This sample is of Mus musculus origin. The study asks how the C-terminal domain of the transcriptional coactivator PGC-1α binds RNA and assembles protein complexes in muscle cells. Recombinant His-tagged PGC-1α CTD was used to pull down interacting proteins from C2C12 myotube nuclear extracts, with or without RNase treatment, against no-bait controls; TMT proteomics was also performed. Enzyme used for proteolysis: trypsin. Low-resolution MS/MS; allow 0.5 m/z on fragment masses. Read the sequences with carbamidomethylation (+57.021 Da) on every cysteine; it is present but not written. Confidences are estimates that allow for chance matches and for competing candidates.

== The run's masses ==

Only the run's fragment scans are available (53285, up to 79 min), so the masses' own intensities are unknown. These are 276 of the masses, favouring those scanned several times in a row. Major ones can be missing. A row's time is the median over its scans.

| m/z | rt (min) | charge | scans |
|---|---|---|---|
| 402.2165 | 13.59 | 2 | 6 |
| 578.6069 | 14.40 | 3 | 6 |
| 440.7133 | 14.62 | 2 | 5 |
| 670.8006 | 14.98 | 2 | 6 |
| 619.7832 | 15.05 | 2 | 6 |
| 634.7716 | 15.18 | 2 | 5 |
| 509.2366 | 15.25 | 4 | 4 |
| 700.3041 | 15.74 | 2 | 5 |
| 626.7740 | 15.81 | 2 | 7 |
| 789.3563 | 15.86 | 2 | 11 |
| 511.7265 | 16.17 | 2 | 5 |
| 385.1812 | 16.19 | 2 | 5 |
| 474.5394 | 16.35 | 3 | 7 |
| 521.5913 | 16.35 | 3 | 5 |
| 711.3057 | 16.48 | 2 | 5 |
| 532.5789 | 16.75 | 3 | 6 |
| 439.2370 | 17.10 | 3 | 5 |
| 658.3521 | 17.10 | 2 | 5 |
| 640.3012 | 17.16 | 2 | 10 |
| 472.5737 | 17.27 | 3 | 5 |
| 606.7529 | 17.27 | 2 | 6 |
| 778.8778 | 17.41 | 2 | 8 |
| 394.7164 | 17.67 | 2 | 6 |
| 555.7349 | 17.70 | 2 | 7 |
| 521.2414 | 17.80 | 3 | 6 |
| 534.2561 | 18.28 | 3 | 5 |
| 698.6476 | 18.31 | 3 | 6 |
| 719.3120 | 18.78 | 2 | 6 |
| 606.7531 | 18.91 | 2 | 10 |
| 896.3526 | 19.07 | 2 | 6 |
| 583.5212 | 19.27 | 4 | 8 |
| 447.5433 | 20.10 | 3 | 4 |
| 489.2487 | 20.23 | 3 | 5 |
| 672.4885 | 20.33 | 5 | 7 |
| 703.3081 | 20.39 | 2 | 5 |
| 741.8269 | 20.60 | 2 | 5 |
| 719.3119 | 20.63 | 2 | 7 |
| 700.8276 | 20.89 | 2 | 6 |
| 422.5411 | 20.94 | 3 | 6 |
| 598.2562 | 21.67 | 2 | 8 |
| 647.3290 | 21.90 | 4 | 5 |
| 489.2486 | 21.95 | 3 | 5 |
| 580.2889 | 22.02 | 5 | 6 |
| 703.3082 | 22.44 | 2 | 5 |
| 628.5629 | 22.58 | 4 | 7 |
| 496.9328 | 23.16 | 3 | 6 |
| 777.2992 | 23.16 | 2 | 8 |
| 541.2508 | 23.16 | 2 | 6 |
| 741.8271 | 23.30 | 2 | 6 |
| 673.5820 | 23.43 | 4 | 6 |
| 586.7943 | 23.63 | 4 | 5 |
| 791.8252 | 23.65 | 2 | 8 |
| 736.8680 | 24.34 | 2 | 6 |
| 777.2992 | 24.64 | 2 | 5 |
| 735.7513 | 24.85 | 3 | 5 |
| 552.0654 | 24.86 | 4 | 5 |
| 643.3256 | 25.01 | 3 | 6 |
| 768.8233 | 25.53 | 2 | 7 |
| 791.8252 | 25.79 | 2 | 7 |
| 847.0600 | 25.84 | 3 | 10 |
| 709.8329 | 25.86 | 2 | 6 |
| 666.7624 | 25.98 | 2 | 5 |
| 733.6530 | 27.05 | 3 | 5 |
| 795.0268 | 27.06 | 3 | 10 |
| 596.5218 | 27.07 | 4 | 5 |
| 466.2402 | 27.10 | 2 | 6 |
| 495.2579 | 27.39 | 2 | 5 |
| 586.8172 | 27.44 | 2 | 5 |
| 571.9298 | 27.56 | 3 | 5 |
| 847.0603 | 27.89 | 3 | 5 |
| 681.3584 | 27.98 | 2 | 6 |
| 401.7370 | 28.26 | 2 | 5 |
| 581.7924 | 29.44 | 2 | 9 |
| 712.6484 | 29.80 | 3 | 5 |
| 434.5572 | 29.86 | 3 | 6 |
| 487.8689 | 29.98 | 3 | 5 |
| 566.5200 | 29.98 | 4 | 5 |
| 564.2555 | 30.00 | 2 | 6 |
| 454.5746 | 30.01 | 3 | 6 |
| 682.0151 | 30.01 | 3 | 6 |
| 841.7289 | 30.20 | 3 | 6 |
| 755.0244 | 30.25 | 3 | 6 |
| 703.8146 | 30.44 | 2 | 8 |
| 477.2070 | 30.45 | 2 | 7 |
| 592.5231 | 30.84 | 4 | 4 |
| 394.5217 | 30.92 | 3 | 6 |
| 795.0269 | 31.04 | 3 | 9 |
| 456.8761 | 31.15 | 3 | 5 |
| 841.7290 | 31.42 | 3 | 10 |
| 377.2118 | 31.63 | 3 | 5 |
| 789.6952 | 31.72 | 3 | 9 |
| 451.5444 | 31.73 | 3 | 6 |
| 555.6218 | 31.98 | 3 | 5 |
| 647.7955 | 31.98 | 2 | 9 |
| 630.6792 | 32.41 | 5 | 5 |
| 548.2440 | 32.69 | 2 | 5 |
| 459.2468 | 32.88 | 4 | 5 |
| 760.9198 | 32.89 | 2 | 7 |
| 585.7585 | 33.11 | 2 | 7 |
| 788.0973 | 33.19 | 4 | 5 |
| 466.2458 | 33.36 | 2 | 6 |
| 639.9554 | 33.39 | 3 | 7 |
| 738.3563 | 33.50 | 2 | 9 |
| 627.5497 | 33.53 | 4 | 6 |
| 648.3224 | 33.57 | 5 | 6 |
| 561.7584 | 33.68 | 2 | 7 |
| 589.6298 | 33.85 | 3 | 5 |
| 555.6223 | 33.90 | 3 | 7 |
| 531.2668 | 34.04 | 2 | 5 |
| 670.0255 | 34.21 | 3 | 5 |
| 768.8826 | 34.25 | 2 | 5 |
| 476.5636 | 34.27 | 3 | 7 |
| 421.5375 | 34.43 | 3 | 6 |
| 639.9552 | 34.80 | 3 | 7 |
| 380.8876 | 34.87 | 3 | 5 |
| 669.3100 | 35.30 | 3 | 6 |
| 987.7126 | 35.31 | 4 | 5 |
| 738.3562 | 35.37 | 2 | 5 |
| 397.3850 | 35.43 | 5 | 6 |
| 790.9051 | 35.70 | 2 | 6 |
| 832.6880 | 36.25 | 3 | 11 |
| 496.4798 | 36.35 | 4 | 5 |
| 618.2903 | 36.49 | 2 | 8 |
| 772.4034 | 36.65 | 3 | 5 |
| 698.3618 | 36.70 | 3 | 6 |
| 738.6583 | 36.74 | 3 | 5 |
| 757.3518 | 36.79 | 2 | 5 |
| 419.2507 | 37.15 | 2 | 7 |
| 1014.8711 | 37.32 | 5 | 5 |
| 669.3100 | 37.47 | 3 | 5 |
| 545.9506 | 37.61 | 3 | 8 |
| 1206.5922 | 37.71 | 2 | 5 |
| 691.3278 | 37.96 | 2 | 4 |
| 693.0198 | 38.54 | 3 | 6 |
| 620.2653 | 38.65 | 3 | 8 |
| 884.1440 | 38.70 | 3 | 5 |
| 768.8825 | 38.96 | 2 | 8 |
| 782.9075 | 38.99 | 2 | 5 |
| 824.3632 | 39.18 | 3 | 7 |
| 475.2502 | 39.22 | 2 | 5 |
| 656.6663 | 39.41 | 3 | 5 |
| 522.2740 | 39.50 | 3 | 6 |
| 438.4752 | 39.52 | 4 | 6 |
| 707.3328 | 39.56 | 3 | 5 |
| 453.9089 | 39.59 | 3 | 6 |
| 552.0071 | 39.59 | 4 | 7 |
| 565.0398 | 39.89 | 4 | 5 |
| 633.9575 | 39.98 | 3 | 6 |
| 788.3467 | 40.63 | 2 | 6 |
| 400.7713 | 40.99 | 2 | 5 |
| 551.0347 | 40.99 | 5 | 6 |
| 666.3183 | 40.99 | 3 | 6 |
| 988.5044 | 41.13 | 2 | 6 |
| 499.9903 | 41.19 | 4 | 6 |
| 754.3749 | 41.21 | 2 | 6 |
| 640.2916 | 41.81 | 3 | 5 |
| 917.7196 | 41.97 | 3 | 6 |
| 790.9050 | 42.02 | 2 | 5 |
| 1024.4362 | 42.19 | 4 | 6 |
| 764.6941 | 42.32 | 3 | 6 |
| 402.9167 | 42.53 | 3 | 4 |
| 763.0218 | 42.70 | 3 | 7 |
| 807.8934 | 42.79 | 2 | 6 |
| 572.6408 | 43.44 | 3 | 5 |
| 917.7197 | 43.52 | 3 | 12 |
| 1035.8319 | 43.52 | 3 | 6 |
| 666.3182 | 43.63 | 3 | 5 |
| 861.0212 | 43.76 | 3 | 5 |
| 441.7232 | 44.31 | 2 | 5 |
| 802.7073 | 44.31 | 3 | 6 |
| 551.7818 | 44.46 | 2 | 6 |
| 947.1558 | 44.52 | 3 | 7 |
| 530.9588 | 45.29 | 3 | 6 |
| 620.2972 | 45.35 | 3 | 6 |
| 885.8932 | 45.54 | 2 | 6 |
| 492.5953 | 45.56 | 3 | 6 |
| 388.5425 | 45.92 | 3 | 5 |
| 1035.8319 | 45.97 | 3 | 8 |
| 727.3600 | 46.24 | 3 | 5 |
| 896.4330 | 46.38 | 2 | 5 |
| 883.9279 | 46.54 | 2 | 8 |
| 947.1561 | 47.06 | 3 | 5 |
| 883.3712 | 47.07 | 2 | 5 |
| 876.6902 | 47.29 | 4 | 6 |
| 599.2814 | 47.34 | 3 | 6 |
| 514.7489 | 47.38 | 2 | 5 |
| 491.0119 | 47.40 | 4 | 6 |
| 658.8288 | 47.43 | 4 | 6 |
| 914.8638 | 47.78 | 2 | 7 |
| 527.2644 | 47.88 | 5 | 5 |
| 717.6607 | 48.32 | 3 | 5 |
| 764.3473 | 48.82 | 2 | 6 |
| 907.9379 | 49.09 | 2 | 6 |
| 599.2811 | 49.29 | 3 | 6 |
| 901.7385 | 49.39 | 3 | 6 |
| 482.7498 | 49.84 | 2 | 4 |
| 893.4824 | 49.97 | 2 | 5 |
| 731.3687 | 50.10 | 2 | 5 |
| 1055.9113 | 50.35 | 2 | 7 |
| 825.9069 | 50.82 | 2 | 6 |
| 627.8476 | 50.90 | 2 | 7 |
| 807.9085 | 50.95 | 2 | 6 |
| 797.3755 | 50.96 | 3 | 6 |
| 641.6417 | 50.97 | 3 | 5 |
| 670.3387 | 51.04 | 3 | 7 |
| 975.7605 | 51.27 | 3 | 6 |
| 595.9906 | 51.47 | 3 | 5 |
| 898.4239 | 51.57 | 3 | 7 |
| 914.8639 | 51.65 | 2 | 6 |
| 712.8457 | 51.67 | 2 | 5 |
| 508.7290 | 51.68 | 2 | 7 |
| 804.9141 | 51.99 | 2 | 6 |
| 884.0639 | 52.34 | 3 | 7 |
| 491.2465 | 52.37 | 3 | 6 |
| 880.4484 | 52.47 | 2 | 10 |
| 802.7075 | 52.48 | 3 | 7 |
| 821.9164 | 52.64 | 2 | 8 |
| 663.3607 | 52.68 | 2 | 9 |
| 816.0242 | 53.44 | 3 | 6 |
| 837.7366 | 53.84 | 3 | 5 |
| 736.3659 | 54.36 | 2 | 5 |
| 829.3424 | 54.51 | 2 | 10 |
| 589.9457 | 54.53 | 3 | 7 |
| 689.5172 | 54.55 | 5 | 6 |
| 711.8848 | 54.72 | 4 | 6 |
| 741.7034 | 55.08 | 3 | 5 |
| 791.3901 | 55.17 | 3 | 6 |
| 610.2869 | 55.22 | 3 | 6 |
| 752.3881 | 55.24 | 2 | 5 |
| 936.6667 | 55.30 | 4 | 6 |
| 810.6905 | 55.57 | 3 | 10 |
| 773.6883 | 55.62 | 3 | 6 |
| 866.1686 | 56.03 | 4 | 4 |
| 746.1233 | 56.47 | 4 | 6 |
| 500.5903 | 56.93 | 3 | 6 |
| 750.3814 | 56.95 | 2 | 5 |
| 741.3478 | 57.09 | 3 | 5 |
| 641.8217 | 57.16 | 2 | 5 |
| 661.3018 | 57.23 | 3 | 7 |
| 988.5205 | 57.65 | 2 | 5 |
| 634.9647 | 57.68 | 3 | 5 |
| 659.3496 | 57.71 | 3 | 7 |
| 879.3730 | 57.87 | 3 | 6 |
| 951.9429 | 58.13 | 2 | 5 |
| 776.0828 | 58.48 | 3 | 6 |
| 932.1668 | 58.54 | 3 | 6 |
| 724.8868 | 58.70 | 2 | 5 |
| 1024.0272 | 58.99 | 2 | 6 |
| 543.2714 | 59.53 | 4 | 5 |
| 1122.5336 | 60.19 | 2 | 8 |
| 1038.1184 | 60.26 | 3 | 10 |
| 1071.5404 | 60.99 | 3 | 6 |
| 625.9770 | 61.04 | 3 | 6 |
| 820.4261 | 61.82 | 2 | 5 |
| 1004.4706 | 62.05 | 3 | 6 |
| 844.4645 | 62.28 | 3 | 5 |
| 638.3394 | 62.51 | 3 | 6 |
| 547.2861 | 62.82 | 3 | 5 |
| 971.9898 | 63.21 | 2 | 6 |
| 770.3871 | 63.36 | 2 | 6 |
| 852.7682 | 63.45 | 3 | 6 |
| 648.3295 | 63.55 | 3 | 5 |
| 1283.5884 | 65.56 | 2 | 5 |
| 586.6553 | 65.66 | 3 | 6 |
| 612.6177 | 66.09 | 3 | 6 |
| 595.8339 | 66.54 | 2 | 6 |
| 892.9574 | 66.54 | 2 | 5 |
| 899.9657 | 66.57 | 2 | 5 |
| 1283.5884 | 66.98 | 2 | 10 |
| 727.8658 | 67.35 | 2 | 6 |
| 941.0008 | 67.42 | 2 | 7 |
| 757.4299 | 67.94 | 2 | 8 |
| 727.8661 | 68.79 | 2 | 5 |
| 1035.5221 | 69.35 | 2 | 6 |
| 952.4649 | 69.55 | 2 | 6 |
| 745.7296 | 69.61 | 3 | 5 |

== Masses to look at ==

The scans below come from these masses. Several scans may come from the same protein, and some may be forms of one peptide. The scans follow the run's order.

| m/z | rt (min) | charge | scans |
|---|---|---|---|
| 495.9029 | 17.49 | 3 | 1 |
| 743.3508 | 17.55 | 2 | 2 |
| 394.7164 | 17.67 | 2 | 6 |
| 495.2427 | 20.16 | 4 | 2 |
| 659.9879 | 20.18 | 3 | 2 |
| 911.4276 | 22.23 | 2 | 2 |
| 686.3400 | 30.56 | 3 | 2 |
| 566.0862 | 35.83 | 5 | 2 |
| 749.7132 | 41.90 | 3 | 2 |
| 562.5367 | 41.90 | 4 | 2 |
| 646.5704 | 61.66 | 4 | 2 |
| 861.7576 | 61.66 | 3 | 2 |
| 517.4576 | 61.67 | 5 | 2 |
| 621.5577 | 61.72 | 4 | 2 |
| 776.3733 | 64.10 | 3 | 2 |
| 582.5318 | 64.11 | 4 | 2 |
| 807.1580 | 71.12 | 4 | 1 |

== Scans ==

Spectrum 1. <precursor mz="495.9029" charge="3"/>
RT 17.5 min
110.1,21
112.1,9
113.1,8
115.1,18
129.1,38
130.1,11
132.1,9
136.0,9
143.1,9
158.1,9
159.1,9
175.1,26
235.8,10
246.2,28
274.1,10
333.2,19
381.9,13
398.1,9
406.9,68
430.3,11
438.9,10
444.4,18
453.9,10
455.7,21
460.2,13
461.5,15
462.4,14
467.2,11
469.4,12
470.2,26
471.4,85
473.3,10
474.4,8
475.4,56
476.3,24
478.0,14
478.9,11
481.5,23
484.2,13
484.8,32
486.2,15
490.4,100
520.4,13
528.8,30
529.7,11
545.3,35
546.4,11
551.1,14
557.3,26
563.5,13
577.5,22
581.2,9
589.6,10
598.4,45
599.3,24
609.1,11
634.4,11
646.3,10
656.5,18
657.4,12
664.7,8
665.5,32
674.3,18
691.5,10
Ions assigned: imm H 110.1; imm W 159.1; y1 175.1; a2 246.2; b2 274.1; y3 333.2; y7^2 406.9; b7^2 444.4; y4 470.2; y8^2 471.4; y9^2 528.8; b4 545.3; b4 iso1 546.4; b9^2 577.5; y5-H2O 581.2; y5 599.3; b11^2 656.5; b5 674.3
Peptide call: SWRDEGREHTGR (99%)

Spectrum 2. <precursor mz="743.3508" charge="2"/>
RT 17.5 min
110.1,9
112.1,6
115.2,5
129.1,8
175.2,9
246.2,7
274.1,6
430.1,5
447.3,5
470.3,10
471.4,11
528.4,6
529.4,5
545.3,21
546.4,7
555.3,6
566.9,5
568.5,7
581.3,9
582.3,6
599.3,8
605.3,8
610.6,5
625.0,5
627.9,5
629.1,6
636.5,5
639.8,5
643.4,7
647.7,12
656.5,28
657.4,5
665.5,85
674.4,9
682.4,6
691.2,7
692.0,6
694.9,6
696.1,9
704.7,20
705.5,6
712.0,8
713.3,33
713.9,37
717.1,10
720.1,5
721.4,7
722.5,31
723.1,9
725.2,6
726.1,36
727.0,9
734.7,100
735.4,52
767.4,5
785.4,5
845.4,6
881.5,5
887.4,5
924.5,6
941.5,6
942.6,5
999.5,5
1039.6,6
Same neutral mass as scan 1, in a different charge state and at about the same time. Recurring here: that scan's b2, b4, b5, b11^2, y1, y4, y5 and y8^2.
Ions assigned: imm H 110.1; y1 175.2; a2 246.2; b2 274.1; b3 430.1; y4 470.3; y8^2 471.4; b4 545.3; b4 iso1 546.4; y5-H2O 581.3; y5 599.3; b11^2 656.5; b5 674.4; b6-H2O 713.3; precursor-H2O^2 734.7; b7 887.4; y8-NH3 924.5; y8 941.5; b8-NH3 999.5
Peptide call: SWRDEGREHTGR (99%)

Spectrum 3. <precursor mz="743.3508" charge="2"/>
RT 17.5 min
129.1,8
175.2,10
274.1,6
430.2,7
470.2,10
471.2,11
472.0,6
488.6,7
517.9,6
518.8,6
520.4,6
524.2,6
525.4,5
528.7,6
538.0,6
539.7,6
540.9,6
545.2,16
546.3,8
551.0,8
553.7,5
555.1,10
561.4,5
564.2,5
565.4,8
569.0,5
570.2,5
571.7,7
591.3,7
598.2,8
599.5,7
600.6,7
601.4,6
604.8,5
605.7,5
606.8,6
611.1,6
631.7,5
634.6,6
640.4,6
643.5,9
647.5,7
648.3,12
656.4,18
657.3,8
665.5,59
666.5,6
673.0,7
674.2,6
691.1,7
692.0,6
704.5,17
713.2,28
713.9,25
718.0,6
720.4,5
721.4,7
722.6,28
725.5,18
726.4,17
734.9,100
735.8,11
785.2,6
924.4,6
The same precursor as scan 2 and at about the same time. The peaks in common include scan 2's b2, b3, b4, y1, y4, y5 and y8^2.
Ions assigned: y1 175.2; b2 274.1; b3 430.2; y4 470.2; y8^2 471.2; b4 545.2; y5 599.5; b5-H2O or b11^2 656.4; y8-NH3 924.4
Peptide call: SWRDEGREHTGR (99%)

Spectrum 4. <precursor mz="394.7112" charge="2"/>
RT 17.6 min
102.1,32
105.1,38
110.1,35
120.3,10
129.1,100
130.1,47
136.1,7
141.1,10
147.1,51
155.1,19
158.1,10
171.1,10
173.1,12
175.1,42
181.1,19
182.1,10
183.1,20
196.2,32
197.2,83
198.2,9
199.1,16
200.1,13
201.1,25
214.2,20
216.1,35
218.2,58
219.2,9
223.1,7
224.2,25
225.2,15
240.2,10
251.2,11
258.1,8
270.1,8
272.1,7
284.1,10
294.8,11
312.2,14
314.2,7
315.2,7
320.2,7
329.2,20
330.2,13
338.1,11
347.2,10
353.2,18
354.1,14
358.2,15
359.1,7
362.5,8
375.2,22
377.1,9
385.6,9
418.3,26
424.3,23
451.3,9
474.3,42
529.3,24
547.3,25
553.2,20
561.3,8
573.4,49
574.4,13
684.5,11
Ions assigned: y1-H2O 129.1; y1 147.1; a2 214.2; y2 218.2; b2-H2O 224.2; y3-H2O 329.2; y3 347.2; b3-H2O 353.2; y4 418.3; b4-H2O 424.3; y5 547.3; b5-H2O 553.2
Peptide call: QLEAEAK (99%)

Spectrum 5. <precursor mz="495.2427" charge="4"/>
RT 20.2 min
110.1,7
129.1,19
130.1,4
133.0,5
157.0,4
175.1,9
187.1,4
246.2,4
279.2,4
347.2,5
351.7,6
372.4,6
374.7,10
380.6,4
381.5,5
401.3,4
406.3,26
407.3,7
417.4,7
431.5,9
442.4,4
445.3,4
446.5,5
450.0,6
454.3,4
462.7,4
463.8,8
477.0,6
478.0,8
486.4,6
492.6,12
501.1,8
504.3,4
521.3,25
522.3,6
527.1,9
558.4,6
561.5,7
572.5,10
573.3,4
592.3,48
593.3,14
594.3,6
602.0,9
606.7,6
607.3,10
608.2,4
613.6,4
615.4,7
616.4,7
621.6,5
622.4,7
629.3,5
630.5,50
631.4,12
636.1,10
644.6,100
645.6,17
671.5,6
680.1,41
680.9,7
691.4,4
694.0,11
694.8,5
Ions assigned: a1 129.1; y1 175.1; y2 246.2; y7^2 374.7; y3 406.3; y3 iso1 407.3; b8^2 492.6; y4 521.3; y4 iso1 522.3; y10^2 527.1; b9^2 572.5; y5 592.3; y5 iso1 593.3; b16^3 or y16-H2O^3 602.0; y12-H2O^2 630.5; b11^2 644.6; y6 691.4; b12^2 694.0
Peptide call: RKYRPPQGCSGVADCAR (99%)

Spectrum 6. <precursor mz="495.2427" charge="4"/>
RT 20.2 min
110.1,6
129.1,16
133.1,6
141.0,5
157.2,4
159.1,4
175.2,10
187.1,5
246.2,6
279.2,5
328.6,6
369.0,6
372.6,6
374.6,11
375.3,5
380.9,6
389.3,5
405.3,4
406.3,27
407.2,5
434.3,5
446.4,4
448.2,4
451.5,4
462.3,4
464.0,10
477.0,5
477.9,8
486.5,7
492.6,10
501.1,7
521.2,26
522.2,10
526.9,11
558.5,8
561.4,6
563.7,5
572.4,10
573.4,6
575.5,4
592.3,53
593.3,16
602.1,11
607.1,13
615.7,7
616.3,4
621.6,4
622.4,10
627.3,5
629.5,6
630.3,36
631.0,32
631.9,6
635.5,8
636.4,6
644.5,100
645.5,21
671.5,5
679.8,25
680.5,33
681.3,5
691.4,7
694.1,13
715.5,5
The same precursor as scan 5 and at about the same time. The peaks in common include scan 5's b12^2, y1, y2, y3, y4, y5, y6 and y10^2.
Ions assigned: a1 129.1; y1 175.2; y2 246.2; y3 406.3; y3 iso1 407.2; b3 448.2; b7^2 464.0; b8^2 492.6; y4 521.2; y4 iso1 522.2; y10^2 526.9; b9^2 572.4; y5 592.3; y5 iso1 593.3; b16^3 or y16-H2O^3 602.1; b10-H2O^2 607.1; y12-H2O^2 630.3; b11-H2O^2 635.5; b11^2 644.5; y6 691.4; b12^2 694.1
Peptide call: RKYRPPQGCSGVADCAR (99%)

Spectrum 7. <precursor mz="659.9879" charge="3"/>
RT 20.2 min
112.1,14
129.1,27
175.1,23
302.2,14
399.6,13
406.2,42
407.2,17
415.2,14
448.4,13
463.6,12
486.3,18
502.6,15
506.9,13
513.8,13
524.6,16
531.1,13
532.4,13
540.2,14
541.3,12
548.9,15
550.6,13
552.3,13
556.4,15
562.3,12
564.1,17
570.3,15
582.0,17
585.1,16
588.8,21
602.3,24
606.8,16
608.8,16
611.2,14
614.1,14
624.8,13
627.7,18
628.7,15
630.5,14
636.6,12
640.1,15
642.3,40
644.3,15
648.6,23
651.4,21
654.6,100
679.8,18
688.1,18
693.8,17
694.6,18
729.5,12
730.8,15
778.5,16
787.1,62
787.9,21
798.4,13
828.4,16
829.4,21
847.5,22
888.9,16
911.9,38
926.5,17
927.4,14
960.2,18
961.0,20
The same neutral mass as scan 5, at another charge and at about the same time. The peaks in common include that scan's b11^2, b12^2, y1 and y3.
Ions assigned: a1 129.1; y1 175.1; y3 406.2; b3 448.4; b11^2 644.3; y13^2 688.1; b12^2 693.8; b13^2 729.5; b14^2 787.1; b6 798.4; y15^2 847.5; y16^2 911.9; b7 926.5
Peptide call: RKYRPPQGCSGVADCAR (99%)

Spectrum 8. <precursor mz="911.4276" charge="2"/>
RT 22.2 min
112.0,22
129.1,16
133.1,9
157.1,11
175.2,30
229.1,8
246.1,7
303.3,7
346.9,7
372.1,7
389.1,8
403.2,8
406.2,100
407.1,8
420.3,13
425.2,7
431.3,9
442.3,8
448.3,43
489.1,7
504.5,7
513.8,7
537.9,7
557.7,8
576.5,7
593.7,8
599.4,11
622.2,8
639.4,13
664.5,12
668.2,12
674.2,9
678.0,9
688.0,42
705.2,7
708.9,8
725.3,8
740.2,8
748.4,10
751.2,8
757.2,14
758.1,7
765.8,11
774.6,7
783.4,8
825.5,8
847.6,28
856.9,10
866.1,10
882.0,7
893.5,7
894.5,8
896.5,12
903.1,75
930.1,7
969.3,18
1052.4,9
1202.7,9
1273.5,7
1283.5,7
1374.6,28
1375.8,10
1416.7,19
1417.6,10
Compared with scan 5, this peptide measures about 156.10 Da lighter. The peaks in common include that scan's y1, y2 and y3.
Ions assigned: y1-H2O 157.1; y1 175.2; y2-NH3 229.1; y2 246.1; y3 406.2; y3 iso1 407.1; a3 420.3; b3-NH3 431.3; b3 448.3; b9^2 537.9; y12^2 639.4; y13^2 688.0; b13^2 708.9; y7 748.4; y14^2 765.8; y15^2 847.6; y10 1052.4; a11 1202.7; b12-H2O 1283.5; y13 1374.6; y13 iso1 1375.8; b13 1416.7; b13 iso1 1417.6
Peptide call: KYRPPQGCSGVADCAR (99%)

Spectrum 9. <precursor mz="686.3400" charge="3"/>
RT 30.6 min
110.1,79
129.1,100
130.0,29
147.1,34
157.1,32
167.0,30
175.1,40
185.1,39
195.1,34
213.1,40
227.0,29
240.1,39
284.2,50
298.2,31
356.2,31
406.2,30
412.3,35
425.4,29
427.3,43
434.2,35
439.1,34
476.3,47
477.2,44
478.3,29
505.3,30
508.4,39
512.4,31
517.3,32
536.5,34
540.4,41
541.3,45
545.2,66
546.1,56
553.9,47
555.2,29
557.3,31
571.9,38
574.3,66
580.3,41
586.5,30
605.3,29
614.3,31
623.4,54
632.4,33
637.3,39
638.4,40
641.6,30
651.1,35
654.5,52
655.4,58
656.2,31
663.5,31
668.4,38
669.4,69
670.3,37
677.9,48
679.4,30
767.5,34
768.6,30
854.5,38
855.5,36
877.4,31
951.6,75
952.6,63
Ions assigned: imm H 110.1; y1-H2O 129.1; y1 147.1; b4^2 227.0; y2 284.2; y3 412.3; y4 541.3; b10^2 553.9; b5 580.3; b6 637.3; y5 654.5; y6 767.5; y7 854.5; y8 951.6
Peptide call: EQGHKGQEPDPSLLEQHK (99%)

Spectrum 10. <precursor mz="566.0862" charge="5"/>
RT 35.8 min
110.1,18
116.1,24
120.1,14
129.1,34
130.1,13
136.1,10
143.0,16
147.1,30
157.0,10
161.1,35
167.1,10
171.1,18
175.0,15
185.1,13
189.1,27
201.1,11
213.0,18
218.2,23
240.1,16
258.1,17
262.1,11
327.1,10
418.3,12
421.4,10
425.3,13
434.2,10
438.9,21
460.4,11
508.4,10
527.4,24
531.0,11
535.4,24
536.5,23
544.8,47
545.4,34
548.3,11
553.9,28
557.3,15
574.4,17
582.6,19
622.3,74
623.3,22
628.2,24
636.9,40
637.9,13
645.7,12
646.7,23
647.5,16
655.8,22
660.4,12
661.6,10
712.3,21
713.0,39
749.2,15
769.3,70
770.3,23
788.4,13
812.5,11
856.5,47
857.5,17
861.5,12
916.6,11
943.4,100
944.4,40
Relative to scan 4, the neutral mass is about 2037.99 Da heavier. Shared peaks include that scan's y1, y2 and y4.
Ions assigned: imm H 110.1; y1-H2O 129.1; y1 147.1; y2 218.2; b2-H2O 240.1; b2 258.1; y4 418.3; b4-H2O 434.2; y9^2 527.4; b10^2 553.9; b12-H2O^2 636.9; y6 660.4; y12^2 712.3; y13^2 769.3; y7 788.4; y14^2 812.5; y8 916.6
Peptide call: EQGHKGQEPDPSLLEQHKQLEAEAK (99%)

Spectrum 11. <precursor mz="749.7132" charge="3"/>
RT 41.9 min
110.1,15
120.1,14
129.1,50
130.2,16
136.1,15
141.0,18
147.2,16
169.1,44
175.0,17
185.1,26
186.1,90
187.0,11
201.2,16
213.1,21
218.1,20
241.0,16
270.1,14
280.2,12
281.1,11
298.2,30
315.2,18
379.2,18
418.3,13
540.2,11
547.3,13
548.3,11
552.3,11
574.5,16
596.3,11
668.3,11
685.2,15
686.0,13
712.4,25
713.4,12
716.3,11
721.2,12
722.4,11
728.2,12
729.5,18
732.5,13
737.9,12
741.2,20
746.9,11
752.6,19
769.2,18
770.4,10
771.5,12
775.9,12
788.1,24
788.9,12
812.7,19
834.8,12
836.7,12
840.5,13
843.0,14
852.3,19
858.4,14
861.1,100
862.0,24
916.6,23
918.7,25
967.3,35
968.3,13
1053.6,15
Compared with scan 10, this peptide measures about 579.28 Da lighter. The peaks in common include scan 10's y1, y2, y4, y8, y12^2, y13^2 and y14^2.
Ions assigned: imm H 110.1; y1-H2O 129.1; y1 147.2; b2-NH3 169.1; b2 186.1; y2 218.1; b3 315.2; y4 418.3; y5 547.3; y12^2 712.4; y13^2 769.2; y14^2 812.7; y15^2 861.1; y8 916.6; y16^2 918.7; y17^2 967.3; y9 1053.6
Peptide call: GQEPDPSLLEQHKQLEAEAK (99%)

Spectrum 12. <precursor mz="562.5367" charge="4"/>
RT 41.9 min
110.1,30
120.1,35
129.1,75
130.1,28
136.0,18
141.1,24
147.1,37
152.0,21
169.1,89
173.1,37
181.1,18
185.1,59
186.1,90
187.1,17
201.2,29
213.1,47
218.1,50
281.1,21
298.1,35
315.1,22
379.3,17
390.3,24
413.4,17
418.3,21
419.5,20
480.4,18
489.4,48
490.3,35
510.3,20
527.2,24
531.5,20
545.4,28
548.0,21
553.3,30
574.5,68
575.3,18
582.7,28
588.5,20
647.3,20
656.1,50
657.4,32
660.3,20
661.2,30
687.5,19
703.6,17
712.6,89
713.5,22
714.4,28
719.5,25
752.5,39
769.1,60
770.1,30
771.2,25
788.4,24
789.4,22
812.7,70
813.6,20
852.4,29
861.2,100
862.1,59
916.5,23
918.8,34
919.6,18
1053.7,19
Same neutral mass as scan 11, in a different charge state and at about the same time. Shared peaks include scan 11's y4, y8, y9, y12^2, y13^2, y14^2, y15^2 and y16^2.
Ions assigned: imm H 110.1; y1-H2O 129.1; y1 147.1; b2 186.1; y2-NH3 201.2; y2 218.1; b3 315.1; y4 418.3; b5-NH3 510.3; b5 527.2; y15^3 574.5; y11^2 656.1; y6 660.3; y12^2 712.6; y13^2 769.1; y7 788.4; y14^2 812.7; y15^2 861.2; y8 916.5; y16^2 918.8; y9 1053.7
Peptide call: GQEPDPSLLEQHKQLEAEAK (99%)

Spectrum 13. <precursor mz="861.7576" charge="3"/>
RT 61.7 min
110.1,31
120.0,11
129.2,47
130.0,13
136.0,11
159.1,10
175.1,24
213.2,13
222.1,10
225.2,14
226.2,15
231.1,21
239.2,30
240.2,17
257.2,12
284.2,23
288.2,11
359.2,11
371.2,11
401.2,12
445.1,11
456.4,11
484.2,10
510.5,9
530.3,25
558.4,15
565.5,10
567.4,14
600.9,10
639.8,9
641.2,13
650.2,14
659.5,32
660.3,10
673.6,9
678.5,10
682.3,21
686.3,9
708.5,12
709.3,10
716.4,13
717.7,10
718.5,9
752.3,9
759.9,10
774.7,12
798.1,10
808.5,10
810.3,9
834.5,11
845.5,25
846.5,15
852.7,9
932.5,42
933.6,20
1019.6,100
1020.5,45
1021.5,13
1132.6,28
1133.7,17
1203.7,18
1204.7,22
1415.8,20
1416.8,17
Ions assigned: imm H 110.1; b2^2 129.2; imm W 159.1; y1 175.1; b2-H2O 239.2; b2 257.2; y2 288.2; y3 401.2; y8^2 510.5; y4 530.3; y17^3 639.8; y5 659.5; y5 iso1 660.3; y12^2 708.5; b7-H2O 834.5; y6 845.5; y6 iso1 846.5; y7 932.5; y7 iso1 933.6; y8 1019.6; y8 iso1 1020.5; y9 1132.6; y9 iso1 1133.7; y10 1203.7; y12 1415.8; y12 iso1 1416.8
Peptide call: QKHSWGKDNSPDALSSWEELLR (99%)

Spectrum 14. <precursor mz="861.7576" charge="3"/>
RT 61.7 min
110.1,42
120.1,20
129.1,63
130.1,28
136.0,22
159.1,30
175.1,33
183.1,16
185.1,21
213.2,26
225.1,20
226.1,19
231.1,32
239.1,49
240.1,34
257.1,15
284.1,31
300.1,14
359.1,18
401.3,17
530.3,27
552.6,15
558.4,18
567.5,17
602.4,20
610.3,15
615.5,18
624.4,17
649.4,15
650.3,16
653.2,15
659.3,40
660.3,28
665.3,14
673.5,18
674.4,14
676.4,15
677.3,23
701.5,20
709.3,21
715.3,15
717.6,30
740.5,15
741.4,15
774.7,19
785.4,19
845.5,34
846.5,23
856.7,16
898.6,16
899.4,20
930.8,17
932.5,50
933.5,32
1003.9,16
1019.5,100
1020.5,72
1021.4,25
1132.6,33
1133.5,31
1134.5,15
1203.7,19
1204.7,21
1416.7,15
Same precursor as scan 13 and at about the same time. The peaks in common include that scan's y3, y4, y5, y6, y7, y8, y9 and y10.
Ions assigned: imm H 110.1; b2^2 129.1; imm W 159.1; y1 175.1; b2-H2O 239.1; b2 257.1; y3 401.3; y4 530.3; y10^2 602.4; b11-H2O^2 624.4; b5-H2O 649.4; b5-NH3 650.3; y5 659.3; y6 845.5; y6 iso1 846.5; y16^2 930.8; y7 932.5; y7 iso1 933.5; y8 1019.5; y8 iso1 1020.5; y9 1132.6; y10 1203.7
Peptide call: QKHSWGKDNSPDALSSWEELLR (99%)

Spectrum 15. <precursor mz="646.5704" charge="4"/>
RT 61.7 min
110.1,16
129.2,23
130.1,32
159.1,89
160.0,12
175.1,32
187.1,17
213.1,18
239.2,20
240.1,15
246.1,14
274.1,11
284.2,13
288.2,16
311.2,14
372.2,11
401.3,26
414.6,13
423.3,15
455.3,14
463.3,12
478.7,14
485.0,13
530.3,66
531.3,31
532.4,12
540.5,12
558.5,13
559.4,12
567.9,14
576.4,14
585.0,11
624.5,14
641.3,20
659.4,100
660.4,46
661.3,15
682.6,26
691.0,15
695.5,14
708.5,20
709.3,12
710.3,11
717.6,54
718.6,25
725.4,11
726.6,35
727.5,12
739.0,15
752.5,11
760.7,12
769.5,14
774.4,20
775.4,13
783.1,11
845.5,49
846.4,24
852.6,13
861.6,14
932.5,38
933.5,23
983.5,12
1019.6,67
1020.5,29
The same neutral mass as scan 13, at another charge and at about the same time. Recurring here: that scan's y2, y3, y4, y5, y6, y7, y8 and y12^2.
Ions assigned: imm H 110.1; b2^2 129.2; imm W 159.1; y1 175.1; b2-H2O 239.2; y2 288.2; y3 401.3; b4-H2O 463.3; y4 530.3; y4 iso1 531.3; b10^2 585.0; b11-H2O^2 624.5; y5 659.4; y5 iso1 660.4; b12^2 691.0; y12^2 708.5; b13^2 726.6; b14^2 783.1; y6 845.5; y6 iso1 846.4; b7 852.6; y7 932.5; y7 iso1 933.5; y8 1019.6; y8 iso1 1020.5
Peptide call: QKHSWGKDNSPDALSSWEELLR (99%)

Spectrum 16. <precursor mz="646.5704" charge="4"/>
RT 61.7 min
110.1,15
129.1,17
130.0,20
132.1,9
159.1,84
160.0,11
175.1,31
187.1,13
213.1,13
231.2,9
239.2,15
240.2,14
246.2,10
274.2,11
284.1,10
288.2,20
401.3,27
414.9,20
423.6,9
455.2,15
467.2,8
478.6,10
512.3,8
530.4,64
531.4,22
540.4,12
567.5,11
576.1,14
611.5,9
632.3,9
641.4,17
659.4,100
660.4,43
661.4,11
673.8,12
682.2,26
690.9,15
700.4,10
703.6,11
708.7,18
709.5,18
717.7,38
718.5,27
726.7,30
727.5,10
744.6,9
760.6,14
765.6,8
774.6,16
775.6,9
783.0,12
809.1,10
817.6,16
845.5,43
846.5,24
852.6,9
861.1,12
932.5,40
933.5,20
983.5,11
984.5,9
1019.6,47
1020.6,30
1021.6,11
The same precursor as scan 15 and at about the same time. The peaks in common include that scan's y2, y3, y4, y5, y6, y7, y8 and y12^2.
Ions assigned: imm H 110.1; b2^2 129.1; imm W 159.1; y1 175.1; b2-H2O 239.2; y2 288.2; y3 401.3; y4-H2O 512.3; y4 530.4; y4 iso1 531.4; y5 659.4; y5 iso1 660.4; b12^2 690.9; y12^2 708.7; b13^2 726.7; b14^2 783.0; y14^2 809.1; y6 845.5; y6 iso1 846.5; b7 852.6; b16-H2O^2 861.1; y7 932.5; y7 iso1 933.5; y8 1019.6; y8 iso1 1020.6
Peptide call: QKHSWGKDNSPDALSSWEELLR (99%)

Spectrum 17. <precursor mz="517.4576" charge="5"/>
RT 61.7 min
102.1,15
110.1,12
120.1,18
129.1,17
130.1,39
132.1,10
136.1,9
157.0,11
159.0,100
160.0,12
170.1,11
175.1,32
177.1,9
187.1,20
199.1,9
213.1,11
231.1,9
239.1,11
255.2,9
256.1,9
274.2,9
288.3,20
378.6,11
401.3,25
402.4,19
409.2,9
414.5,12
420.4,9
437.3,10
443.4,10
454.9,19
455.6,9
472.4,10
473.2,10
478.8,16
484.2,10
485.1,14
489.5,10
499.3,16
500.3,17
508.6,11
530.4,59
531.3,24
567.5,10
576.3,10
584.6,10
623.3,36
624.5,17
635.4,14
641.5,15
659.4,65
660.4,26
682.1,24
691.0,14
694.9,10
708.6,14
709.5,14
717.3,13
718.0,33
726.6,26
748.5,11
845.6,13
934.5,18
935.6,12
The same neutral mass as scan 13, in a different charge state and at about the same time. Shared peaks include that scan's b2^2, y1, y2, y3, y4, y5, y6 and y12^2.
Ions assigned: imm H 110.1; b2^2 129.1; imm W 159.0; y1 175.1; y2 288.3; y3 401.3; b8^2 484.2; y4 530.4; y4 iso1 531.3; y5 659.4; y5 iso1 660.4; b12^2 691.0; y12^2 708.6; b13^2 726.6; y6 845.6
Peptide call: QKHSWGKDNSPDALSSWEELLR (99%)

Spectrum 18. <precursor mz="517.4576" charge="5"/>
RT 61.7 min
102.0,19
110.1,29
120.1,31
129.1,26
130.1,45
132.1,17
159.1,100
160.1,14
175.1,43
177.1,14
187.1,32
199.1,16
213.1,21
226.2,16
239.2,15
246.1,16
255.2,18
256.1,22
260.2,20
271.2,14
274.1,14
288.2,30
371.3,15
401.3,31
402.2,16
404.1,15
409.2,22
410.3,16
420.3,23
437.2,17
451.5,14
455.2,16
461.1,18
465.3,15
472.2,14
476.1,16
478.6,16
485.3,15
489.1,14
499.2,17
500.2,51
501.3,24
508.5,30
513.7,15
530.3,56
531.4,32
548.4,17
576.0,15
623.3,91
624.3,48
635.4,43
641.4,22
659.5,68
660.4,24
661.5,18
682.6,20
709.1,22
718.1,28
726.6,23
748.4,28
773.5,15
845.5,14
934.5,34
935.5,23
Same precursor as scan 17 and at about the same time. Recurring here: that scan's b2^2, b13^2, y1, y2, y3, y4, y5 and y6.
Ions assigned: imm H 110.1; b2^2 129.1; imm W 159.1; y1 175.1; b2-H2O 239.2; y2-NH3 271.2; y2 288.2; y3 401.3; y4 530.3; y5-H2O 641.4; y5 659.5; y5 iso1 660.4; b13^2 726.6; y6 845.5
Peptide call: QKHSWGKDNSPDALSSWEELLR (90%)

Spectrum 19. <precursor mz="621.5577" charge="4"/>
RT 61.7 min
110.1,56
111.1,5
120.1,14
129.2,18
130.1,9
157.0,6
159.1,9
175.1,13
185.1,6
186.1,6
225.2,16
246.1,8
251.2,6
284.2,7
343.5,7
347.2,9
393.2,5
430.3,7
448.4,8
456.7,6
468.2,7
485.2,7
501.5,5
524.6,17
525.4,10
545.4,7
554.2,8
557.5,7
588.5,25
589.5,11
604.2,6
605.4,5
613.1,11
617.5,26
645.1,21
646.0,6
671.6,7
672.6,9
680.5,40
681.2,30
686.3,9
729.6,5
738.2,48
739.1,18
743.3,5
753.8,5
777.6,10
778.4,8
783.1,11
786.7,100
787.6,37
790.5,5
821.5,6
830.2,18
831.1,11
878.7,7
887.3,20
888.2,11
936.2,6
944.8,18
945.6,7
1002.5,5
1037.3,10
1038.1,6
Ions assigned: imm H 110.1; imm W 159.1; y1 175.1; b2 225.2; b3-H2O 393.2; b8^2 456.7; b4 468.2; y7^2 501.5; y4 557.5; y9^2 588.5; y10^2 645.1; y11^2 680.5; y5 686.3; y12^2 738.2; y13-H2O^2 777.6; y20^3 783.1; y13^2 786.7; y14^2 830.2; y15^2 887.3; y16^2 944.8; y18^2 1037.3
Peptide call: HSWGKDNSPDALSSWEELLRR (99%)

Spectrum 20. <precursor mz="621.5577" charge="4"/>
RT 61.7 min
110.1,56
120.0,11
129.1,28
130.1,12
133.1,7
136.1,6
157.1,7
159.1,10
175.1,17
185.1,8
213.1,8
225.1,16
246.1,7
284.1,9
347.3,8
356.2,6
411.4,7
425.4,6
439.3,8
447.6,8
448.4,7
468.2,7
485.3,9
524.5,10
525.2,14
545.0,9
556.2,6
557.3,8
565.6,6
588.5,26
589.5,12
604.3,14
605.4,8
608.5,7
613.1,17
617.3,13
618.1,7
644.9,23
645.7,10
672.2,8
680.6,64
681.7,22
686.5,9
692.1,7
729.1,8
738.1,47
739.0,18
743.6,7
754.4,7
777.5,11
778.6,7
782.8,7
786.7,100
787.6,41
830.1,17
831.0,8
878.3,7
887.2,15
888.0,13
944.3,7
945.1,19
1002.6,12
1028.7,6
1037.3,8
Same precursor as scan 19 and at about the same time. The peaks in common include scan 19's y10^2, y11^2, y12^2, y13^2, y14^2, y15^2, y16^2 and y18^2.
Ions assigned: imm H 110.1; y1-H2O 157.1; imm W 159.1; y1 175.1; b2 225.1; b6^2 356.2; b3 411.4; b4 468.2; y8^2 545.0; y4 557.3; y9^2 588.5; precursor-H2O^4 617.3; y10^2 644.9; y11^2 680.6; y5 686.5; y12^2 738.1; y13^2 786.7; y14^2 830.1; y15^2 887.2; y16^2 944.3; y18^2 1037.3
Peptide call: HSWGKDNSPDALSSWEELLRR (99%)

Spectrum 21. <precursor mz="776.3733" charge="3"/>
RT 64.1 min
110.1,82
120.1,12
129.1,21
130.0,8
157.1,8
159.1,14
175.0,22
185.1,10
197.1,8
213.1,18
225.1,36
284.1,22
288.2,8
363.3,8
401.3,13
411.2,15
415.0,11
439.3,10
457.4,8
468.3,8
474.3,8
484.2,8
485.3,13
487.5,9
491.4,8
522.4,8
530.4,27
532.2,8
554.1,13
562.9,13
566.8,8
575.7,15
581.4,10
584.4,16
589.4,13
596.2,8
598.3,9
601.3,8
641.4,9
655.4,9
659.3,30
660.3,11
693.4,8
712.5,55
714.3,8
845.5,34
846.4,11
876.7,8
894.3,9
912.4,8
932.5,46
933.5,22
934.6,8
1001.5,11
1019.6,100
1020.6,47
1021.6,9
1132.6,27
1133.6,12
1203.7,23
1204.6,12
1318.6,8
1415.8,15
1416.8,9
Relative to scan 19, the neutral mass is about 156.10 Da lighter. Shared peaks include scan 19's b2, b4 and y1. Shifted by that mass, divided by the ion's charge: scan 19's y4 to 401.3 (y3 here), y5 to 530.4 (y4 here), y10^2 to 566.8 (y9^2 here).
Ions assigned: imm H 110.1; y1-H2O 157.1; imm W 159.1; y1 175.0; a2 197.1; b2 225.1; y2 288.2; y3 401.3; b3 411.2; b4 468.3; y4 530.4; b10^2 562.9; y9^2 566.8; b11-H2O^2 589.4; b5 596.2; b11^2 598.3; y5-H2O 641.4; y5 659.3; y5 iso1 660.3; b6-H2O 693.4; y6 845.5; y6 iso1 846.4; b8-H2O 894.3; b8 912.4; y7 932.5; y7 iso1 933.5; y8-H2O 1001.5; y8 1019.6; y9 1132.6; y9 iso1 1133.6; y10 1203.7; y10 iso1 1204.6; y11 1318.6; y12 1415.8; y12 iso1 1416.8
Peptide call: HSWGKDNSPDALSSWEELLR (99%)

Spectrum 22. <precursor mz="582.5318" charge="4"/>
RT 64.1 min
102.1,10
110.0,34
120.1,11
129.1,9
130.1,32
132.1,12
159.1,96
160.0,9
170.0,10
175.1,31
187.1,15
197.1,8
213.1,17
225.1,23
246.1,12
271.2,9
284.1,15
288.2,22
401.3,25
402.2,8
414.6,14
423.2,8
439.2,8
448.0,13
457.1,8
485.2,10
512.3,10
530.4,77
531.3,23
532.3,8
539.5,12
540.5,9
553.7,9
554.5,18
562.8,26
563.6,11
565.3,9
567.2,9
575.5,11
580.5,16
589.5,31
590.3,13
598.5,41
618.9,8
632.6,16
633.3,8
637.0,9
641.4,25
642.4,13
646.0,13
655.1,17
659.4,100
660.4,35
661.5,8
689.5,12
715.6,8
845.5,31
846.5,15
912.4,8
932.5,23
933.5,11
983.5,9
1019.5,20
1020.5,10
The same neutral mass as scan 21, at another charge and at about the same time. Recurring here: scan 21's y1, y2, y3, y4, y5, y6, y7 and y8.
Ions assigned: imm H 110.0; imm W 159.1; y1 175.1; a2 197.1; b2 225.1; y2-NH3 271.2; y2 288.2; y3 401.3; y3 iso1 402.2; y6^2 423.2; y4 530.4; y4 iso1 531.3; b10^2 562.8; b11-H2O^2 589.5; b11^2 598.5; y5-H2O 641.4; b12-H2O^2 646.0; b12^2 655.1; y5 659.4; y5 iso1 660.4; b13-H2O^2 689.5; y6 845.5; y6 iso1 846.5; b8 912.4; y7 932.5; y7 iso1 933.5; y8 1019.5
Peptide call: HSWGKDNSPDALSSWEELLR (99%)

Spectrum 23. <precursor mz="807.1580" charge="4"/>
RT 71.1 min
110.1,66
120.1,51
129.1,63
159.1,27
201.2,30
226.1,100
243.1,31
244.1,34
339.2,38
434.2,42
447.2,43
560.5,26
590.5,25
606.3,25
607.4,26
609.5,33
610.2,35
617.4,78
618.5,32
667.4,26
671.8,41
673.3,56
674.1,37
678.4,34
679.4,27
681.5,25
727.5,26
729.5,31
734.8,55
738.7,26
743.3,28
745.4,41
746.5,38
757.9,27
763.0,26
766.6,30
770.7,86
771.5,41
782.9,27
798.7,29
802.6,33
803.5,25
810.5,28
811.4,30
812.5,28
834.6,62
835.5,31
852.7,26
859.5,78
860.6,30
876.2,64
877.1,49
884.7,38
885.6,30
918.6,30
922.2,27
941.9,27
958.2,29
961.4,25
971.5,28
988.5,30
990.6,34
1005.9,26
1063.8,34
Ions assigned: imm H 110.1; b2 129.1; b3 226.1; b5 434.2; y4 447.2; y5 560.5; b18^3 590.5; y6 617.4; y6 iso1 618.5; b14^2 678.4; y7-H2O 727.5; b15^2 734.8; y7 745.4; b16^2 770.7; precursor-H2O^4 802.6; b17^2 834.6; y8 859.5; y8 iso1 860.6; b19^2 941.9; y9-NH3 971.5; y9 988.5; b20^2 1005.9
Peptide call: GAPAHPGLAELGHM(+15.99)LAQTLQDLENQGINTGR (98%)

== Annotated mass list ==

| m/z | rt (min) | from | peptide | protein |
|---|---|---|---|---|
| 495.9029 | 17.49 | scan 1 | SWRDEGREHTGR | Pbxip1 |
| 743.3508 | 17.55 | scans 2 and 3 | SWRDEGREHTGR | Pbxip1 |
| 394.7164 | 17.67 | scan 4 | QLEAEAK | Pbxip1 |
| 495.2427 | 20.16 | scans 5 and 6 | RKYRPPQGCSGVADCAR | Pbxip1 |
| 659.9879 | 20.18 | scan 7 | RKYRPPQGCSGVADCAR | Pbxip1 |
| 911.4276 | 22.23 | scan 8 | KYRPPQGCSGVADCAR | Pbxip1 |
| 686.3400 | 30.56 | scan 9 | EQGHKGQEPDPSLLEQHK | Pbxip1 |
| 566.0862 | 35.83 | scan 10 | EQGHKGQEPDPSLLEQHKQLEAEAK | Pbxip1 |
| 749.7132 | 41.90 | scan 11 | GQEPDPSLLEQHKQLEAEAK | Pbxip1 |
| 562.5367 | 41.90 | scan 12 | GQEPDPSLLEQHKQLEAEAK | Pbxip1 |
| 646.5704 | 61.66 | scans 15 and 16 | QKHSWGKDNSPDALSSWEELLR | Pbxip1 |
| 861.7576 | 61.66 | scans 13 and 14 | QKHSWGKDNSPDALSSWEELLR | Pbxip1 |
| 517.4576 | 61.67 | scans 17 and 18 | QKHSWGKDNSPDALSSWEELLR | Pbxip1 |
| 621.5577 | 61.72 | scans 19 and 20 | HSWGKDNSPDALSSWEELLRR | Pbxip1 |
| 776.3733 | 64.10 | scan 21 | HSWGKDNSPDALSSWEELLR | Pbxip1 |
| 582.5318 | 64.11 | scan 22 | HSWGKDNSPDALSSWEELLR | Pbxip1 |
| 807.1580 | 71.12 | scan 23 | GAPAHPGLAELGHM(+15.99)LAQTLQDLENQGINTGR | Pbxip1 |

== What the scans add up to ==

- Scans 1, 2, 3, 4, 5, 6, 7, 8, 9, 10, 11, 12, 13, 14, 15, 16, 17, 18, 19, 20, 21, 22 and 23: 11 peptides of Pre-B-cell leukemia transcription factor-interacting protein 1 (Pbxip1, Q3TVI8). These scans cover residues 368-392, 422-452, 505-516 and 554-592 of its 727 residues.